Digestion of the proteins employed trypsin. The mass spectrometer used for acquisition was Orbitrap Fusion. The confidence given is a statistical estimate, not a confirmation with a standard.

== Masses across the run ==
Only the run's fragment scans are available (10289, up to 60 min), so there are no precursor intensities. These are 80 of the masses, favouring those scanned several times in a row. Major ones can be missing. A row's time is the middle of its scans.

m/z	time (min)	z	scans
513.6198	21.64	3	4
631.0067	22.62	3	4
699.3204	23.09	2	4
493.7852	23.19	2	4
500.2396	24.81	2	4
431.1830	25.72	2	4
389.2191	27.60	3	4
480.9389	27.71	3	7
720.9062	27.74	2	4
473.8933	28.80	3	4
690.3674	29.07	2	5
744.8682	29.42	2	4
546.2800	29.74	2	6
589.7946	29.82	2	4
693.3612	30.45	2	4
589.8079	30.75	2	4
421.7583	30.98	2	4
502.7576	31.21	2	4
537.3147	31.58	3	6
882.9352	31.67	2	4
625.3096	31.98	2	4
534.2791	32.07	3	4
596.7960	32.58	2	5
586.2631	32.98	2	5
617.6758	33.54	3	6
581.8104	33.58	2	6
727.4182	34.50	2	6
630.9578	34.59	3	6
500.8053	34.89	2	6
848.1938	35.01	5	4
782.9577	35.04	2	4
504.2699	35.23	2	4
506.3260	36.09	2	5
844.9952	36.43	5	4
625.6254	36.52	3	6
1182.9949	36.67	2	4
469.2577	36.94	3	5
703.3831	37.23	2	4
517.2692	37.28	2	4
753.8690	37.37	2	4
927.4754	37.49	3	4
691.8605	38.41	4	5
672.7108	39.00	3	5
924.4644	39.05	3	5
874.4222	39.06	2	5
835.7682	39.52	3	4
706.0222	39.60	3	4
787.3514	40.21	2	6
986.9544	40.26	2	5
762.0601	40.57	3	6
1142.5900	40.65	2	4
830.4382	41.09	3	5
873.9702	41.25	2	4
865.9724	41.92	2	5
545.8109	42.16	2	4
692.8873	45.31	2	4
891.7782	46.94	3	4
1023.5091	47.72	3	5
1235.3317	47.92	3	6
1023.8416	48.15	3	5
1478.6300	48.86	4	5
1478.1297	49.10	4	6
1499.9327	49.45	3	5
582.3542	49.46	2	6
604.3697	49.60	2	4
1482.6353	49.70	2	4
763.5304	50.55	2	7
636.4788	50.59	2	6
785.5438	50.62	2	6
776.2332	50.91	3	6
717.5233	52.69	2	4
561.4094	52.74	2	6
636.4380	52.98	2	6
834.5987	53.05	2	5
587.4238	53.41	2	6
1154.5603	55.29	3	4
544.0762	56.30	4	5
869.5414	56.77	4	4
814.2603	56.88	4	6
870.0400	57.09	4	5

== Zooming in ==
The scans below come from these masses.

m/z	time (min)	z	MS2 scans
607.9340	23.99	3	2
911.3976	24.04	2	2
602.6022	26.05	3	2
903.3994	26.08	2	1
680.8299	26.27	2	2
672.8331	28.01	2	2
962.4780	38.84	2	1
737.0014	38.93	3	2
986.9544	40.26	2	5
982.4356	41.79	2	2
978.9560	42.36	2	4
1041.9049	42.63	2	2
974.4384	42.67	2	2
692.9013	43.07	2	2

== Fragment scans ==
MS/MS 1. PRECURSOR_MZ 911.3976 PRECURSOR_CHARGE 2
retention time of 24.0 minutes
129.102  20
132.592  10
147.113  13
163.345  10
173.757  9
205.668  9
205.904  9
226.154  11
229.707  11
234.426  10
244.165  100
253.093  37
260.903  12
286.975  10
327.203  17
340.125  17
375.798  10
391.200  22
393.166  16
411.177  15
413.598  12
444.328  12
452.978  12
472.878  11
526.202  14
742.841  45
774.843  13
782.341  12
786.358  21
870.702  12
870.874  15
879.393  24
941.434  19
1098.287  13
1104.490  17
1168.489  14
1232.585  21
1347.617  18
Fragment annotation:
  147.113 y1 +K
  244.165 y2 +P
  391.200 y3 +M[Oxidation]
  1168.489 y9
  774.843 y12 2+ +HDK
  411.177 b3 +WSH
  526.202 b4 +D
  129.102 y1-H2O
  226.154 y2-H2O
  327.203 y3-CH4SO
  941.434 y8-CH4SO
  1104.490 y9-CH4SO
  1232.585 y10-CH4SO
  1347.617 y11-CH4SO
  742.841 y12-CH4SO 2+
  393.166 b3-H2O
  879.393 prec-CH4SO 2+
  340.125 int SHD
First choice: WSHDKYNENEQM[Oxidation]PK
Reliability: 0.99

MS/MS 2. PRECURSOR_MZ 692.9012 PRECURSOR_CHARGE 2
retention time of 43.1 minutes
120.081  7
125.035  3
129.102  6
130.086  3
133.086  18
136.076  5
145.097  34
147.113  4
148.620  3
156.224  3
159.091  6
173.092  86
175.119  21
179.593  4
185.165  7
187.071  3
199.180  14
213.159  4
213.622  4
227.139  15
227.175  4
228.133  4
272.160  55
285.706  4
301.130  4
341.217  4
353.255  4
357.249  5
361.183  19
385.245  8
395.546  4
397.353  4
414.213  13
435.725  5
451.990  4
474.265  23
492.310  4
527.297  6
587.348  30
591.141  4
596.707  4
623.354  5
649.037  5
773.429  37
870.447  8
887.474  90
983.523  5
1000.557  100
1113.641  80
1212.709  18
Fragment annotation:
  175.119 y1 +R
  361.183 y3 +GE
  474.265 y4 +L
  587.348 y5 +L
  773.429 y6 +W
  887.474 y7 +N
  1000.557 y8 +L
  1113.641 y9 +L
  1212.709 y10 +V
  173.092 b2 +TA
  272.160 b3 +V
  385.245 b4 +L
  870.447 y7-NH3
  435.725 y7-NH3 2+
  983.523 y8-NH3
  145.097 a2
  357.249 a4
  185.165 int VL-CO
  187.071 int GE
  199.180 int LL-CO
  213.159 int VL
  227.175 int LL
  228.133 int LN
  301.130 int NW
  341.217 int LLN
  414.213 int LNW
  527.297 int LLNW
  159.091 immonium W
First choice: TAVLLNWLLGER
Reliability: 0.99

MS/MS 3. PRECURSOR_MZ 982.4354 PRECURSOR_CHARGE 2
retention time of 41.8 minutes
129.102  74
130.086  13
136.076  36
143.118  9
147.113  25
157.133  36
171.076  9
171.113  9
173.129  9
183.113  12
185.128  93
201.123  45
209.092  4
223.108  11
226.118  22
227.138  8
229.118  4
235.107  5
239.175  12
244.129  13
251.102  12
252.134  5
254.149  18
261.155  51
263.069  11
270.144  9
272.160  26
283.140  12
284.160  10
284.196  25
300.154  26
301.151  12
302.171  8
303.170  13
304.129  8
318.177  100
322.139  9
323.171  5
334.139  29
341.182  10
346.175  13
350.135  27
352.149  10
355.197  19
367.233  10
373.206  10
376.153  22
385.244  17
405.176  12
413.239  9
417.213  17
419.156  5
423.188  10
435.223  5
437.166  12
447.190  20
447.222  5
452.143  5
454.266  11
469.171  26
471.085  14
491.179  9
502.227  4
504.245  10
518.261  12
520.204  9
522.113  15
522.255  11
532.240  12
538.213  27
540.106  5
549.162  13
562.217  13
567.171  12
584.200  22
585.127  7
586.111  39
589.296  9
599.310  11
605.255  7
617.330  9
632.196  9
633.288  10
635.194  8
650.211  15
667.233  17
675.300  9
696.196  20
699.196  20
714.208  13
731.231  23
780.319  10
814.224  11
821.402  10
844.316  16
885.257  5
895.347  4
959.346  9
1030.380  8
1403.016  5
Fragment annotation:
  147.113 y1 +K
  261.155 y2 +N
  318.177 y3 +G
  469.171 y4 +C[Trioxidation]
  584.200 y5 +D
  731.231 y6 +M[Oxidation]
  844.316 y7 +L
  959.346 y8 +D
  1030.380 y9 +A
  185.128 b2 +LA
  284.196 b3 +V
  385.244 b4 +T
  821.402 b8
  129.102 y1-H2O
  130.086 y1-NH3
  244.129 y2-NH3
  301.151 y3-NH3
  452.143 y4-NH3
  567.171 y5-NH3
  667.233 y6-CH4SO
  714.208 y6-NH3
  780.319 y7-CH4SO
  895.347 y8-CH4SO
  367.233 b4-H2O
  454.266 b5-H2O
  617.330 b6-H2O
  157.133 a2
  254.149 int AVT-H2O
  272.160 int AVT
  300.154 int ADI
  304.129 int SYA-H2O
  322.139 int SYA
  334.139 int TSY-H2O
  350.135 int YAD
  352.149 int TSY
  376.153 int DLM[Oxidation]
  413.239 int IADL
  423.188 int TSYA
  437.166 int SYAD
  447.190 int ADLM[Oxidation]
  471.085 int M[Oxidation]DC[Trioxidation]G
  491.179 int DLM[Oxidation]D
  136.076 immonium Y
First choice: LAVTSYADIADLM[Oxidation]DC[Trioxidation]GNK
Reliability: 0.90

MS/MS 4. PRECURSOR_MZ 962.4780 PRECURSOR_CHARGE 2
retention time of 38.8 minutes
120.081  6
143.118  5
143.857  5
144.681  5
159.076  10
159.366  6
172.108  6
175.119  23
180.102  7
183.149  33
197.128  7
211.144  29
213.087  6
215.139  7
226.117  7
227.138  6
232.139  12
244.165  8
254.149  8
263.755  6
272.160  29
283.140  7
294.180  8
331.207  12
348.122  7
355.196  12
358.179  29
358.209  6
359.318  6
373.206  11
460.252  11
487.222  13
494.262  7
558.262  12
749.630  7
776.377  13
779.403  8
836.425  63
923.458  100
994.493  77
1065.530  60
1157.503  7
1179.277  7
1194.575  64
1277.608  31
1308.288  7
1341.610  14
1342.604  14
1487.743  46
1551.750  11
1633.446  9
Fragment annotation:
  175.119 y1 +R
  232.139 y2 +G
  331.207 y3 +V
  460.252 y4 +E
  779.403 y7 +GYV
  836.425 y8 +G
  923.458 y9 +S
  994.493 y10 +A
  1065.530 y11 +A
  1194.575 y12 +E
  1341.610 y13 +M[Oxidation]
  1551.750 y15 +PL
  776.377 y15 2+
  159.076 b2 +TG
  272.160 b3 +L
  373.206 b4 +T
  1277.608 y13-CH4SO
  1487.743 y15-CH4SO
  254.149 b3-H2O
  355.196 b4-H2O
  244.165 a3
  183.149 int PL-CO
  197.128 int LT-H2O
  211.144 int PL
  215.139 int LT
  348.122 int M[Oxidation]EA
  358.179 int PLM[Oxidation]
  487.222 int PLM[Oxidation]E
  558.262 int PLM[Oxidation]EA
  1342.604 y13 13C
First choice: TGLTPLM[Oxidation]EAASGGYVEVGR
Reliability: 0.99

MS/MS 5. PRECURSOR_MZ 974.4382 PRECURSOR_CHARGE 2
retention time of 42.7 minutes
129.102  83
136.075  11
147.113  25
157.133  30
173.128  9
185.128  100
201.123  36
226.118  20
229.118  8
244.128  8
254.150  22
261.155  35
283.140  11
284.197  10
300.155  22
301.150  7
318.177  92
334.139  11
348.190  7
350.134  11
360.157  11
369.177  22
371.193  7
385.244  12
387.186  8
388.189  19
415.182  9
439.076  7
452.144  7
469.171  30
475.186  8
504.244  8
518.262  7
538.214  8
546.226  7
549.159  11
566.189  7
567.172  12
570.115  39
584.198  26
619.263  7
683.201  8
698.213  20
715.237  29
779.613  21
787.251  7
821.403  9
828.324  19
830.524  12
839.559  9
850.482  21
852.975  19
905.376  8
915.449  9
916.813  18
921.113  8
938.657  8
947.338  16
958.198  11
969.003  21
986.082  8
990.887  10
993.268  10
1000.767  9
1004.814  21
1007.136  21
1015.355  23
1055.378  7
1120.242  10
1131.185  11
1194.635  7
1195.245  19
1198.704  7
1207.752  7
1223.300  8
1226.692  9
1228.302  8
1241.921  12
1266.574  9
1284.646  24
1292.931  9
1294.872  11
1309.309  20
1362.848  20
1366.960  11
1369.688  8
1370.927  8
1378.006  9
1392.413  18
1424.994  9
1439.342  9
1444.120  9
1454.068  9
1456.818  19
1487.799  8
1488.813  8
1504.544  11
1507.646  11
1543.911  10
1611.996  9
Compared with scan 3, the neutral mass is about 15.99 Da lighter. The peaks in common include that scan's b3, b4, b8, y1, y2, y3, y4 and y5. Moved by the same mass: that scan's y6 to 715.237, y7 to 828.324.
Fragment annotation:
  147.113 y1 +K
  261.155 y2 +N
  318.177 y3 +G
  469.171 y4 +C[Trioxidation]
  584.198 y5 +D
  715.237 y6 +M
  828.324 y7 +L
  185.128 b2 +LA
  284.197 b3 +V
  385.244 b4 +T
  821.403 b8
  129.102 y1-H2O
  244.128 y2-NH3
  301.150 y3-NH3
  452.144 y4-NH3
  566.189 y5-H2O
  567.172 y5-NH3
  698.213 y6-NH3
  157.133 a2
  300.155 int ADI
  350.134 int YAD
  360.157 int DLM
  371.193 int ADIA
  415.182 int DIAD
  475.186 int DLMD
  136.075 immonium Y
First choice: LAVTSYADIADLMDC[Trioxidation]GNK
Reliability: 0.90

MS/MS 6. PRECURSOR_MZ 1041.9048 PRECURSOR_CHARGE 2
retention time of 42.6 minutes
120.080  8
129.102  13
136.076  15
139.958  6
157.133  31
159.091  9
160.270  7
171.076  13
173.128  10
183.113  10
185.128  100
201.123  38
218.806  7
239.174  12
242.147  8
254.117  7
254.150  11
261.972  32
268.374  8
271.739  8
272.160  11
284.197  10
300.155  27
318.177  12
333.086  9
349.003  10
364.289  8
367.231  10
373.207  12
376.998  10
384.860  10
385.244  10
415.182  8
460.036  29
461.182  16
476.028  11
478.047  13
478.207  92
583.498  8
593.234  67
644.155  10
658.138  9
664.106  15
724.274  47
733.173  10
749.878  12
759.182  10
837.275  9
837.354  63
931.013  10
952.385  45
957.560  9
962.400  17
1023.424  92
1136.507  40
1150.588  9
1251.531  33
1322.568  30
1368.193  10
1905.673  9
Fragment annotation: none
First choice: no confident match

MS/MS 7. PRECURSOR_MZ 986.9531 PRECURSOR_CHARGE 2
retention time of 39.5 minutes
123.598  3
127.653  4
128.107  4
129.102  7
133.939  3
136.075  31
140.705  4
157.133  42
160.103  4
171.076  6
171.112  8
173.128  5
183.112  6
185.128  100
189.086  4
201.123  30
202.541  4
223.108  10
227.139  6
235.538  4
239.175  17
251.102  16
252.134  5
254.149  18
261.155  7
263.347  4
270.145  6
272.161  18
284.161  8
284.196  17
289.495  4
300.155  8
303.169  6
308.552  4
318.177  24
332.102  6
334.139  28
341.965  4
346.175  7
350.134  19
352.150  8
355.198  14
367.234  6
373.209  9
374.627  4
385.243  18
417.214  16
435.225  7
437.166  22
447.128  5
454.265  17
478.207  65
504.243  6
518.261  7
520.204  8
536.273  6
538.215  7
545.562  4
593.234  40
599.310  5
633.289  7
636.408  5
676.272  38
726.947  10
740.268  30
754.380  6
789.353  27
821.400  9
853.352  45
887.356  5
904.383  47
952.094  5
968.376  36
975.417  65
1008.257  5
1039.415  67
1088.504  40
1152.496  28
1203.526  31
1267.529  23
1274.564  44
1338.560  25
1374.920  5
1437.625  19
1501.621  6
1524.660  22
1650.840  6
Against scan 3, the neutral mass is about 9.04 Da heavier. Recurring here: that scan's b2, b3, b4, b8, y2 and y3. Moved by the same mass: scan 3's y4 to 478.207, y5 to 593.234, y6 to 740.268, y7 to 853.352, y8 to 968.376.
Fragment annotation:
  261.155 y2 +NK
  318.177 y3 +G
  478.207 y4 +C[Carbamidomethyl]
  593.234 y5 +D
  740.268 y6 +M[Oxidation]
  853.352 y7 +L
  968.376 y8 +D
  1039.415 y9 +A
  1152.496 y10 +I
  1267.529 y11 +D
  1338.560 y12 +A
  1501.621 y13 +Y
  185.128 b2 +LA
  284.196 b3 +V
  385.243 b4 +T
  821.400 b8
  129.102 y1-H2O
  676.272 y6-CH4SO
  789.353 y7-CH4SO
  904.383 y8-CH4SO
  975.417 y9-CH4SO
  1088.504 y10-CH4SO
  1203.526 y11-CH4SO
  1274.564 y12-CH4SO
  1437.625 y13-CH4SO
  1524.660 y14-CH4SO
  367.234 b4-H2O
  454.265 b5-H2O
  157.133 a2
  171.076 int TS-H2O
  171.112 int AV
  173.128 int VT-CO
  183.112 int VT-H2O
  189.086 int TS
  201.123 int VT
  223.108 int SY-CO
  251.102 int SY
  254.149 int AVT-H2O
  272.161 int AVT
  300.155 int ADI
  332.102 int C[Carbamidomethyl]GN
  334.139 int TSY-H2O
  350.134 int YAD
  352.150 int TSY
  437.166 int SYAD
  447.128 int DC[Carbamidomethyl]GN
  136.075 immonium Y
First choice: LAVTSYADIADLM[Oxidation]DC[Carbamidomethyl]GNK
Reliability: 0.99

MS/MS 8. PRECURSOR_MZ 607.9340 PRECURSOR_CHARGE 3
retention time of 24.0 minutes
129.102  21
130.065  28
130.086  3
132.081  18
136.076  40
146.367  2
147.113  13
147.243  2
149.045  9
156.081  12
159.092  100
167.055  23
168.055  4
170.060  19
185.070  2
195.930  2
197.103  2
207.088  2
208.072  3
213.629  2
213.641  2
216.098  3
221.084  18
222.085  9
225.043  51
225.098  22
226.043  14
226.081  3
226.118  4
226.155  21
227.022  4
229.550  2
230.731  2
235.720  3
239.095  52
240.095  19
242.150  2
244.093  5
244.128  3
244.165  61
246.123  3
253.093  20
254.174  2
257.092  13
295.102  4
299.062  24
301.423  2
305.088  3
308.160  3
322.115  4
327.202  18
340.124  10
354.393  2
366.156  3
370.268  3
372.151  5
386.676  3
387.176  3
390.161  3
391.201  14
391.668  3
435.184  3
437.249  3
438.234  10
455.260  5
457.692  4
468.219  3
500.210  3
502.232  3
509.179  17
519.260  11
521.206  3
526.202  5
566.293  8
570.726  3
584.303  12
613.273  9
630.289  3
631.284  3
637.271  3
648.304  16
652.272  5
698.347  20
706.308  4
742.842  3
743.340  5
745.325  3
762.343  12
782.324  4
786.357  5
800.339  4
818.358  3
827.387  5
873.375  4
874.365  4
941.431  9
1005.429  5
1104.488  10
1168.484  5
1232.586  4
The same neutral mass as scan 1, in a different charge state and at about the same time. Recurring here: scan 1's b4, y1, y2, y3 and y9.
Fragment annotation:
  147.113 y1 +K
  244.165 y2 +P
  391.201 y3 +M[Oxidation]
  519.260 y4 +Q
  648.304 y5 +E
  762.343 y6 +N
  1005.429 y8 +NE
  1168.484 y9 +Y
  706.308 y11 2+ +DK
  818.358 y13 2+ +SH
  526.202 b4
  652.272 b10 2+
  129.102 y1-H2O
  130.086 y1-NH3
  226.155 y2-H2O
  327.202 y3-CH4SO
  455.260 y4-CH4SO
  502.232 y4-NH3
  584.303 y5-CH4SO
  630.289 y5-H2O
  631.284 y5-NH3
  698.347 y6-CH4SO
  745.325 y6-NH3
  827.387 y7-CH4SO
  873.375 y7-H2O
  874.365 y7-NH3
  941.431 y8-CH4SO
  1104.488 y9-CH4SO
  1232.586 y10-CH4SO
  786.357 y13-CH4SO 2+
  637.271 b5-NH3
  800.339 b6-NH3
  457.692 b7-NH3 2+
  246.123 a2
  322.115 int SHD-H2O
  340.124 int SHD
  372.151 int NEQ
  468.219 int SHDK
  136.076 immonium Y
  159.092 immonium W
First choice: WSHDKYNENEQM[Oxidation]PK
Reliability: 0.99

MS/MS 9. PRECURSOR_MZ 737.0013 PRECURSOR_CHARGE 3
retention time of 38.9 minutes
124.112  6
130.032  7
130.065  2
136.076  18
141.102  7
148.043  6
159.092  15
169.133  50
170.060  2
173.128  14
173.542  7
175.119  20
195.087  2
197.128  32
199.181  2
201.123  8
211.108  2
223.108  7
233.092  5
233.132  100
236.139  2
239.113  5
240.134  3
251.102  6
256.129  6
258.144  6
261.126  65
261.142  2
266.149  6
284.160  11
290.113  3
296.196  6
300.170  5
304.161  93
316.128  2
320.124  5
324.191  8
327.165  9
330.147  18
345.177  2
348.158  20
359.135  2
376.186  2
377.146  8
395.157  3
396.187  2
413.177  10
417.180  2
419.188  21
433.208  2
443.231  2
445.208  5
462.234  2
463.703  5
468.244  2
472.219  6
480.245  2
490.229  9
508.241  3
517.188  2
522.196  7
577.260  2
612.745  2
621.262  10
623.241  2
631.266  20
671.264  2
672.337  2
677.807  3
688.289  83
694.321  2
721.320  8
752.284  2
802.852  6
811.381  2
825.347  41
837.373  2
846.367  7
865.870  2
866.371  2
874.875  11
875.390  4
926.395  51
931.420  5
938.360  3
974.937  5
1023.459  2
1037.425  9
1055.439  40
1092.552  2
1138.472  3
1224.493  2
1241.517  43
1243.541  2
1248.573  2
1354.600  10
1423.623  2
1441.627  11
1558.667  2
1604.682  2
Fragment annotation:
  175.119 y1 +R
  304.161 y2 +E
  419.188 y3 +D
  631.266 y5 +PD
  688.289 y6 +G
  825.347 y7 +H
  413.177 y7 2+
  926.395 y8 +T
  463.703 y8 2+
  1055.439 y9 +E
  1241.517 y10 +W
  621.262 y10 2+
  1354.600 y11 +L
  677.807 y11 2+
  1441.627 y12 +S
  721.320 y12 2+
  1604.682 y13 +Y
  802.852 y13 2+
  846.367 y14 2+ +S
  874.875 y15 2+ +G
  931.420 y16 2+ +L
  974.937 y17 2+ +S
  261.126 b2 +M[Oxidation]L
  348.158 b3 +S
  517.188 y4-NH3
  671.264 y6-NH3
  1037.425 y9-H2O
  1224.493 y10-NH3
  612.745 y10-NH3 2+
  1423.623 y12-H2O
  865.870 y15-H2O 2+
  866.371 y15-NH3 2+
  197.128 b2-CH4SO
  284.160 b3-CH4SO
  330.147 b3-H2O
  443.231 b4-H2O
  837.373 b8-H2O
  233.132 a2
  173.128 int LS-CO
  195.087 int HG
  201.123 int LS
  223.108 int SY-CO
  233.092 int SY-H2O
  239.113 int TH
  240.134 int SLG-H2O
  251.102 int SY
  258.144 int SLG
  300.170 int LW
  316.128 int WE
  345.177 int SLGS
  395.157 int GSYS
  417.180 int WET
  136.076 immonium Y
  159.092 immonium W
First choice: M[Oxidation]LSLGSYSLWETHGPDDER
Reliability: 0.99

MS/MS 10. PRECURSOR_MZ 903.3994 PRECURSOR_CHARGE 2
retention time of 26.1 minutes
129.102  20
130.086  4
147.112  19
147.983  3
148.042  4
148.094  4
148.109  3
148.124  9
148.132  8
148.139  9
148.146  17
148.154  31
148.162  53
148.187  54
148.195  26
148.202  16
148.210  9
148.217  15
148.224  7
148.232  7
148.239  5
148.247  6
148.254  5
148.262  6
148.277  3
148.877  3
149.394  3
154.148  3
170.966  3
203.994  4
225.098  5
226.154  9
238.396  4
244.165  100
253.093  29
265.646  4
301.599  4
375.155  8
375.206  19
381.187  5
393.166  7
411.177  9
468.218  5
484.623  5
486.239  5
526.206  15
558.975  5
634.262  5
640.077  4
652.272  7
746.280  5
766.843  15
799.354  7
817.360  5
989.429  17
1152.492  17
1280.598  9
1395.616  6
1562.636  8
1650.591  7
Compared with scan 8, the neutral mass is about 16.00 Da lighter. The peaks in common include that scan's b4, b10 2+, y1 and y2. Shifted by that mass: scan 8's y3 to 375.206, y8 to 989.429, y9 to 1152.492.
Fragment annotation:
  147.112 y1 +K
  244.165 y2 +P
  375.206 y3 +M
  989.429 y8
  1152.492 y9 +Y
  1280.598 y10 +K
  1395.616 y11 +D
  766.843 y12 2+ +H
  411.177 b3 +WSH
  526.206 b4 +D
  817.360 b6 +KY
  652.272 b10 2+
  1562.636 b12 +QM
  129.102 y1-H2O
  130.086 y1-NH3
  226.154 y2-H2O
  486.239 y4-NH3
  393.166 b3-H2O
  799.354 b6-H2O
  381.187 int HDK
  468.218 int SHDK
First choice: WSHDKYNENEQMPK
Reliability: 0.99

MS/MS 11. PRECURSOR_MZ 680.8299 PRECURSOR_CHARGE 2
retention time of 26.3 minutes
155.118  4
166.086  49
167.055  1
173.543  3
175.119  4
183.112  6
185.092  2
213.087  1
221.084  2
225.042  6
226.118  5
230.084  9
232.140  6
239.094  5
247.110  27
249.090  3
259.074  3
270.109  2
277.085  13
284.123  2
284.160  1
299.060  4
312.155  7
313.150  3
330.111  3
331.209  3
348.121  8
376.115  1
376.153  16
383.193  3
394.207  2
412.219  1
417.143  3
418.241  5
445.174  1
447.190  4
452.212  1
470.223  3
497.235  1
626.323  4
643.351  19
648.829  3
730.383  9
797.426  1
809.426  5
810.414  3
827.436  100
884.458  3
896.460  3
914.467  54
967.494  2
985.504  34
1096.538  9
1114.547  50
Fragment annotation:
  175.119 y1 +R
  232.140 y2 +G
  331.209 y3 +V
  418.241 y4 +S
  643.351 y6 +PQ
  730.383 y7 +S
  827.436 y8 +P
  914.467 y9 +S
  985.504 y10 +A
  1114.547 y11 +E
  247.110 b2 +VM[Oxidation]
  376.153 b3 +E
  447.190 b4 +A
  626.323 y6-NH3
  809.426 y8-H2O
  810.414 y8-NH3
  896.460 y9-H2O
  967.494 y10-H2O
  1096.538 y11-H2O
  183.112 b2-CH4SO
  312.155 b3-CH4SO
  383.193 b4-CH4SO
  470.223 b5-CH4SO
  648.829 prec-CH4SO 2+
  185.092 int SP
  226.118 int PQ
  249.090 int M[Oxidation]E-CO
  259.074 int M[Oxidation]E-H2O
  277.085 int M[Oxidation]E
  313.150 int SPQ
  330.111 int M[Oxidation]EA-H2O
  348.121 int M[Oxidation]EA
  412.219 int PQSV
  497.235 int PSPQS
First choice: VM[Oxidation]EASPSPQSVGR
Reliability: 0.99

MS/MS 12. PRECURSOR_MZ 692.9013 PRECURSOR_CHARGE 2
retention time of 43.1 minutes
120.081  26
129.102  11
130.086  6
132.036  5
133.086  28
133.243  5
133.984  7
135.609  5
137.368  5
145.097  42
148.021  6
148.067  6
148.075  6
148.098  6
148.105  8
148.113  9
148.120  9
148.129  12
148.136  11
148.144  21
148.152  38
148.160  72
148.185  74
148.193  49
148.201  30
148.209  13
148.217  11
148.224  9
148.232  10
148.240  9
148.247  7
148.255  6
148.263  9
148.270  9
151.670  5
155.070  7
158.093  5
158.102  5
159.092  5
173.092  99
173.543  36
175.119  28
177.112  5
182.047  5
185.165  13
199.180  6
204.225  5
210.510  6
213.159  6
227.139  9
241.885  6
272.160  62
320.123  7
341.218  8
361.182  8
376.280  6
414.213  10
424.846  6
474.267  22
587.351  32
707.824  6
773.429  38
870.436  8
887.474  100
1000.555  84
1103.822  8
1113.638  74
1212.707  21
The same precursor as scan 2 and at about the same time. The peaks in common include scan 2's y3, y4, y5, y6, y7, y8, y9 and y10.
Fragment annotation:
  175.119 y1 +R
  361.182 y3 +GE
  474.267 y4 +L
  587.351 y5 +L
  773.429 y6 +W
  887.474 y7 +N
  1000.555 y8 +L
  1113.638 y9 +L
  1212.707 y10 +V
  173.092 b2 +TA
  272.160 b3 +V
  158.093 y1-NH3
  145.097 a2
  185.165 int VL-CO
  213.159 int VL
  341.218 int LLN
  414.213 int LNW
  159.092 immonium W
First choice: TAVLLNWLLGER
Reliability: 0.99

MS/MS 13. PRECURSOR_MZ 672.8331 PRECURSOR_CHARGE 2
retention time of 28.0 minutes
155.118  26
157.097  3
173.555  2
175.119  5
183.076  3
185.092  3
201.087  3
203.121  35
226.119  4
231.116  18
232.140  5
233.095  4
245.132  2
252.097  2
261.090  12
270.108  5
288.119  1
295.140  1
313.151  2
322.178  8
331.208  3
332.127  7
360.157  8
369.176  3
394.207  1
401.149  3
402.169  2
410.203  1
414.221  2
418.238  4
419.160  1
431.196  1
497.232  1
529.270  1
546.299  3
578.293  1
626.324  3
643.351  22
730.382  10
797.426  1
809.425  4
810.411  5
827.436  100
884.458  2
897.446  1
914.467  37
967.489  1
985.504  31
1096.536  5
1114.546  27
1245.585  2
Against scan 11, the neutral mass is about 15.99 Da lighter. Recurring here: scan 11's y3, y4, y6, y7, y8, y9, y10 and y11. Shifted by that mass: scan 11's b2 to 231.116, b3 to 360.157, b4 to 431.196.
Fragment annotation:
  175.119 y1 +R
  232.140 y2 +G
  331.208 y3 +V
  418.238 y4 +S
  546.299 y5 +Q
  643.351 y6 +P
  322.178 y6 2+
  730.382 y7 +S
  827.436 y8 +P
  414.221 y8 2+
  914.467 y9 +S
  985.504 y10 +A
  1114.546 y11 +E
  1245.585 y12 +M
  231.116 b2 +VM
  360.157 b3 +E
  431.196 b4 +A
  529.270 y5-NH3
  626.324 y6-NH3
  809.425 y8-H2O
  810.411 y8-NH3
  897.446 y9-NH3
  967.489 y10-H2O
  1096.536 y11-H2O
  203.121 a2
  157.097 int VG
  183.076 int EA-H2O
  185.092 int SP
  201.087 int EA
  226.119 int PQ
  233.095 int ME-CO
  261.090 int ME
  270.108 int EAS-H2O
  288.119 int EAS
  295.140 int SPQ-H2O
  313.151 int SPQ
  332.127 int MEA
  369.176 int SPSP
  410.203 int PSPQ
  419.160 int MEAS
  497.232 int PSPQS
First choice: VMEASPSPQSVGR
Reliability: 0.99

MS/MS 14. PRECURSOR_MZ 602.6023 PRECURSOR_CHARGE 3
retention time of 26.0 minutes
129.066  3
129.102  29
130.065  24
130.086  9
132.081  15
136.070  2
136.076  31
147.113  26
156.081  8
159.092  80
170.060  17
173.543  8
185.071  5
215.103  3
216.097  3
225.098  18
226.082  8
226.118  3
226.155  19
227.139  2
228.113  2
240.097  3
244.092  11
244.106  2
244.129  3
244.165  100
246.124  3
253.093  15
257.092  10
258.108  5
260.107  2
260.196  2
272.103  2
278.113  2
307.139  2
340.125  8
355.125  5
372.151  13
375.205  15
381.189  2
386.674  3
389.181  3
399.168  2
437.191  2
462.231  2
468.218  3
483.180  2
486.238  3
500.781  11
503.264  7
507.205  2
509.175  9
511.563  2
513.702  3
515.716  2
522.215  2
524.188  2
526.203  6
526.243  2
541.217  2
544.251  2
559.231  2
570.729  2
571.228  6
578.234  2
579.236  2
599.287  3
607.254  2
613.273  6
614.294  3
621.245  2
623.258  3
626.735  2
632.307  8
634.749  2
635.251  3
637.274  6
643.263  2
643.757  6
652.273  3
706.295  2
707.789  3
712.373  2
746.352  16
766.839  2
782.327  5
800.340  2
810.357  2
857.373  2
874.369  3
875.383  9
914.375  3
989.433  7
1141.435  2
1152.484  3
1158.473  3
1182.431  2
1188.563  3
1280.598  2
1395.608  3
Same neutral mass as scan 10, in a different charge state and at about the same time. Recurring here: that scan's y1, y2, y3, y8, y9, y10, y11 and y12 2+.
Fragment annotation:
  147.113 y1 +K
  244.165 y2 +P
  375.205 y3 +M
  503.264 y4 +Q
  632.307 y5 +E
  746.352 y6 +N
  875.383 y7 +E
  989.433 y8 +N
  1152.484 y9 +Y
  1280.598 y10 +K
  1395.608 y11 +D
  766.839 y12 2+ +H
  511.563 y12 3+
  810.357 y13 2+ +S
  526.203 b4
  652.273 b10 2+
  129.102 y1-H2O
  130.086 y1-NH3
  226.155 y2-H2O
  227.139 y2-NH3
  486.238 y4-NH3
  614.294 y5-H2O
  857.373 y7-H2O
  637.274 b5-NH3
  800.340 b6-NH3
  914.375 b7-NH3
  522.215 b8-NH3 2+
  579.236 b9-NH3 2+
  643.263 b10-H2O 2+
  643.757 b10-NH3 2+
  707.789 b11-NH3 2+
  246.124 a2
  216.097 int NE-CO
  225.098 int SH
  226.082 int NE-H2O
  240.097 int EQ-H2O
  244.092 int NE
  244.129 int DK
  253.093 int HD
  258.108 int EQ
  260.107 int QM
  278.113 int YN
  340.125 int SHD
  372.151 int NEQ
  381.189 int HDK
  468.218 int SHDK
  544.251 int HDKY
  136.076 immonium Y
  159.092 immonium W
First choice: WSHDKYNENEQMPK
Reliability: 0.99

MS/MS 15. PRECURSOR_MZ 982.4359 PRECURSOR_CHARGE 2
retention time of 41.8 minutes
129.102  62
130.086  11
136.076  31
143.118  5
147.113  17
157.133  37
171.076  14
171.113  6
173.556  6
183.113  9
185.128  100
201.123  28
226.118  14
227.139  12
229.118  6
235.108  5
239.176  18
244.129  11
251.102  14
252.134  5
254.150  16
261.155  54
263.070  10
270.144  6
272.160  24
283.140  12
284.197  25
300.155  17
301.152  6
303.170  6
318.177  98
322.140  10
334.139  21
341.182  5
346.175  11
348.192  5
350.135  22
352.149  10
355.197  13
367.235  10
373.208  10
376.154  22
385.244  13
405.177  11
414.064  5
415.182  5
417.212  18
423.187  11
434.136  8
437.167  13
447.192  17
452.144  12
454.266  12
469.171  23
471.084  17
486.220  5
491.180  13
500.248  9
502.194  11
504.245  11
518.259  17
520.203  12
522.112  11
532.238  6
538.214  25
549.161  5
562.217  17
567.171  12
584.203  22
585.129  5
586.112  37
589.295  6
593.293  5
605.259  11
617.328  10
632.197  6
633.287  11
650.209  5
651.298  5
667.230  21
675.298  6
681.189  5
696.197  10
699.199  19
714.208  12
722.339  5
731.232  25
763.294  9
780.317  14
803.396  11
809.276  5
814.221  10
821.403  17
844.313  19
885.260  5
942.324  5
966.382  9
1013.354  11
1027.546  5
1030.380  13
The same precursor as scan 3 and at about the same time. The peaks in common include scan 3's y1, y2, y3, y4, y5, y6, y7 and y9.
Fragment annotation:
  147.113 y1 +K
  261.155 y2 +N
  318.177 y3 +G
  469.171 y4 +C[Trioxidation]
  584.203 y5 +D
  731.232 y6 +M[Oxidation]
  844.313 y7 +L
  1030.380 y9 +AD
  185.128 b2 +LA
  284.197 b3 +V
  385.244 b4 +T
  821.403 b8
  129.102 y1-H2O
  130.086 y1-NH3
  244.129 y2-NH3
  301.152 y3-NH3
  452.144 y4-NH3
  567.171 y5-NH3
  667.230 y6-CH4SO
  714.208 y6-NH3
  780.317 y7-CH4SO
  942.324 y8-NH3
  966.382 y9-CH4SO
  1013.354 y9-NH3
  367.235 b4-H2O
  454.266 b5-H2O
  617.328 b6-H2O
  803.396 b8-H2O
  157.133 a2
  143.118 int AV-CO
  171.113 int AV
  183.113 int VT-H2O
  201.123 int VT
  229.118 int DI
  235.108 int YA
  251.102 int SY
  254.150 int AVT-H2O
  263.070 int M[Oxidation]D
  272.160 int AVT
  300.155 int ADI
  322.140 int SYA
  334.139 int TSY-H2O
  350.135 int YAD
  352.149 int TSY
  376.154 int DLM[Oxidation]
  414.064 int M[Oxidation]DC[Trioxidation]
  415.182 int DIAD
  423.187 int TSYA
  437.167 int SYAD
  447.192 int ADLM[Oxidation]
  471.084 int M[Oxidation]DC[Trioxidation]G
  491.180 int DLM[Oxidation]D
  136.076 immonium Y
First choice: LAVTSYADIADLM[Oxidation]DC[Trioxidation]GNK
Reliability: 0.90

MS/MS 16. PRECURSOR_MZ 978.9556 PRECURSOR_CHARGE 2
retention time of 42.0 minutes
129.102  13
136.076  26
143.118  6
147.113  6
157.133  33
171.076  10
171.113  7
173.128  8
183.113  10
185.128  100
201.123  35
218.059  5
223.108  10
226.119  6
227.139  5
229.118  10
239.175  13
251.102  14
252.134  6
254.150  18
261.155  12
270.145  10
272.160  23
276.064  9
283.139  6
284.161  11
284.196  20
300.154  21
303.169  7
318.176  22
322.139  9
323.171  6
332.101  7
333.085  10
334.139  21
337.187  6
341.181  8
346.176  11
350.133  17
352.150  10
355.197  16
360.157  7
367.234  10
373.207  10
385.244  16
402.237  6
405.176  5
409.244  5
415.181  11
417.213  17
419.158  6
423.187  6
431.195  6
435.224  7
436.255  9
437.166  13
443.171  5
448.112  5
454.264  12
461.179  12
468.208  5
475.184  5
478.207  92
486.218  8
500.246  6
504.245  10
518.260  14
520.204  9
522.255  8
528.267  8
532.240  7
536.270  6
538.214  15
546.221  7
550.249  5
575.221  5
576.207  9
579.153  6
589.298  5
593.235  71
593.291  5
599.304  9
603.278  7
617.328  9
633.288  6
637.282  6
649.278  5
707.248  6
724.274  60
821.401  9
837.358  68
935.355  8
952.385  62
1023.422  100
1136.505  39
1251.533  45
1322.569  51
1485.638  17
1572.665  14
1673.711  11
Against scan 5, the neutral mass is about 9.03 Da heavier. Recurring here: that scan's b2, b3, b4, b8, y1, y2 and y3. Moved by the same mass: that scan's y4 to 478.207, y5 to 593.235, y6 to 724.274, y7 to 837.358.
Fragment annotation:
  147.113 y1 +K
  261.155 y2 +N
  318.176 y3 +G
  478.207 y4 +C[Carbamidomethyl]
  593.235 y5 +D
  724.274 y6 +M
  837.358 y7 +L
  952.385 y8 +D
  1023.422 y9 +A
  1136.505 y10 +I
  1251.533 y11 +D
  1322.569 y12 +A
  1485.638 y13 +Y
  1572.665 y14 +S
  1673.711 y15 +T
  185.128 b2 +LA
  284.196 b3 +V
  385.244 b4 +T
  821.401 b8
  129.102 y1-H2O
  461.179 y4-NH3
  575.221 y5-H2O
  576.207 y5-NH3
  707.248 y6-NH3
  935.355 y8-NH3
  367.234 b4-H2O
  454.264 b5-H2O
  617.328 b6-H2O
  157.133 a2
  143.118 int AV-CO
  171.113 int AV
  173.128 int VT-CO
  183.113 int VT-H2O
  201.123 int VT
  218.059 int C[Carbamidomethyl]G
  223.108 int SY-CO
  229.118 int DI
  251.102 int SY
  254.150 int AVT-H2O
  272.160 int AVT
  276.064 int DC[Carbamidomethyl]
  300.154 int ADI
  322.139 int SYA
  332.101 int C[Carbamidomethyl]GN
  333.085 int DC[Carbamidomethyl]G
  334.139 int TSY-H2O
  350.133 int YAD
  352.150 int TSY
  360.157 int DLM
  415.181 int DIAD
  423.187 int TSYA
  431.195 int ADLM
  437.166 int SYAD
  475.184 int DLMD
  136.076 immonium Y
First choice: LAVTSYADIADLMDC[Carbamidomethyl]GNK
Reliability: 0.99

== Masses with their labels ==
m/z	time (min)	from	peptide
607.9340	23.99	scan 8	WSHDKYNENEQM[Oxidation]PK
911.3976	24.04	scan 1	WSHDKYNENEQM[Oxidation]PK
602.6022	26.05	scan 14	WSHDKYNENEQMPK
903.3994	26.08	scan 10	WSHDKYNENEQMPK
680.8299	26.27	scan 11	VM[Oxidation]EASPSPQSVGR
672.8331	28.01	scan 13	VMEASPSPQSVGR
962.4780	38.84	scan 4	TGLTPLM[Oxidation]EAASGGYVEVGR
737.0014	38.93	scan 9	M[Oxidation]LSLGSYSLWETHGPDDER
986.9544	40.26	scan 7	LAVTSYADIADLM[Oxidation]DC[Carbamidomethyl]GNK
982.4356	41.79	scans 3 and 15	LAVTSYADIADLM[Oxidation]DC[Trioxidation]GNK
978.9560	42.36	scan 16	LAVTSYADIADLMDC[Carbamidomethyl]GNK
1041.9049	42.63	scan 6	unassigned
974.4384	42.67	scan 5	LAVTSYADIADLMDC[Trioxidation]GNK
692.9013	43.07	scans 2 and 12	TAVLLNWLLGER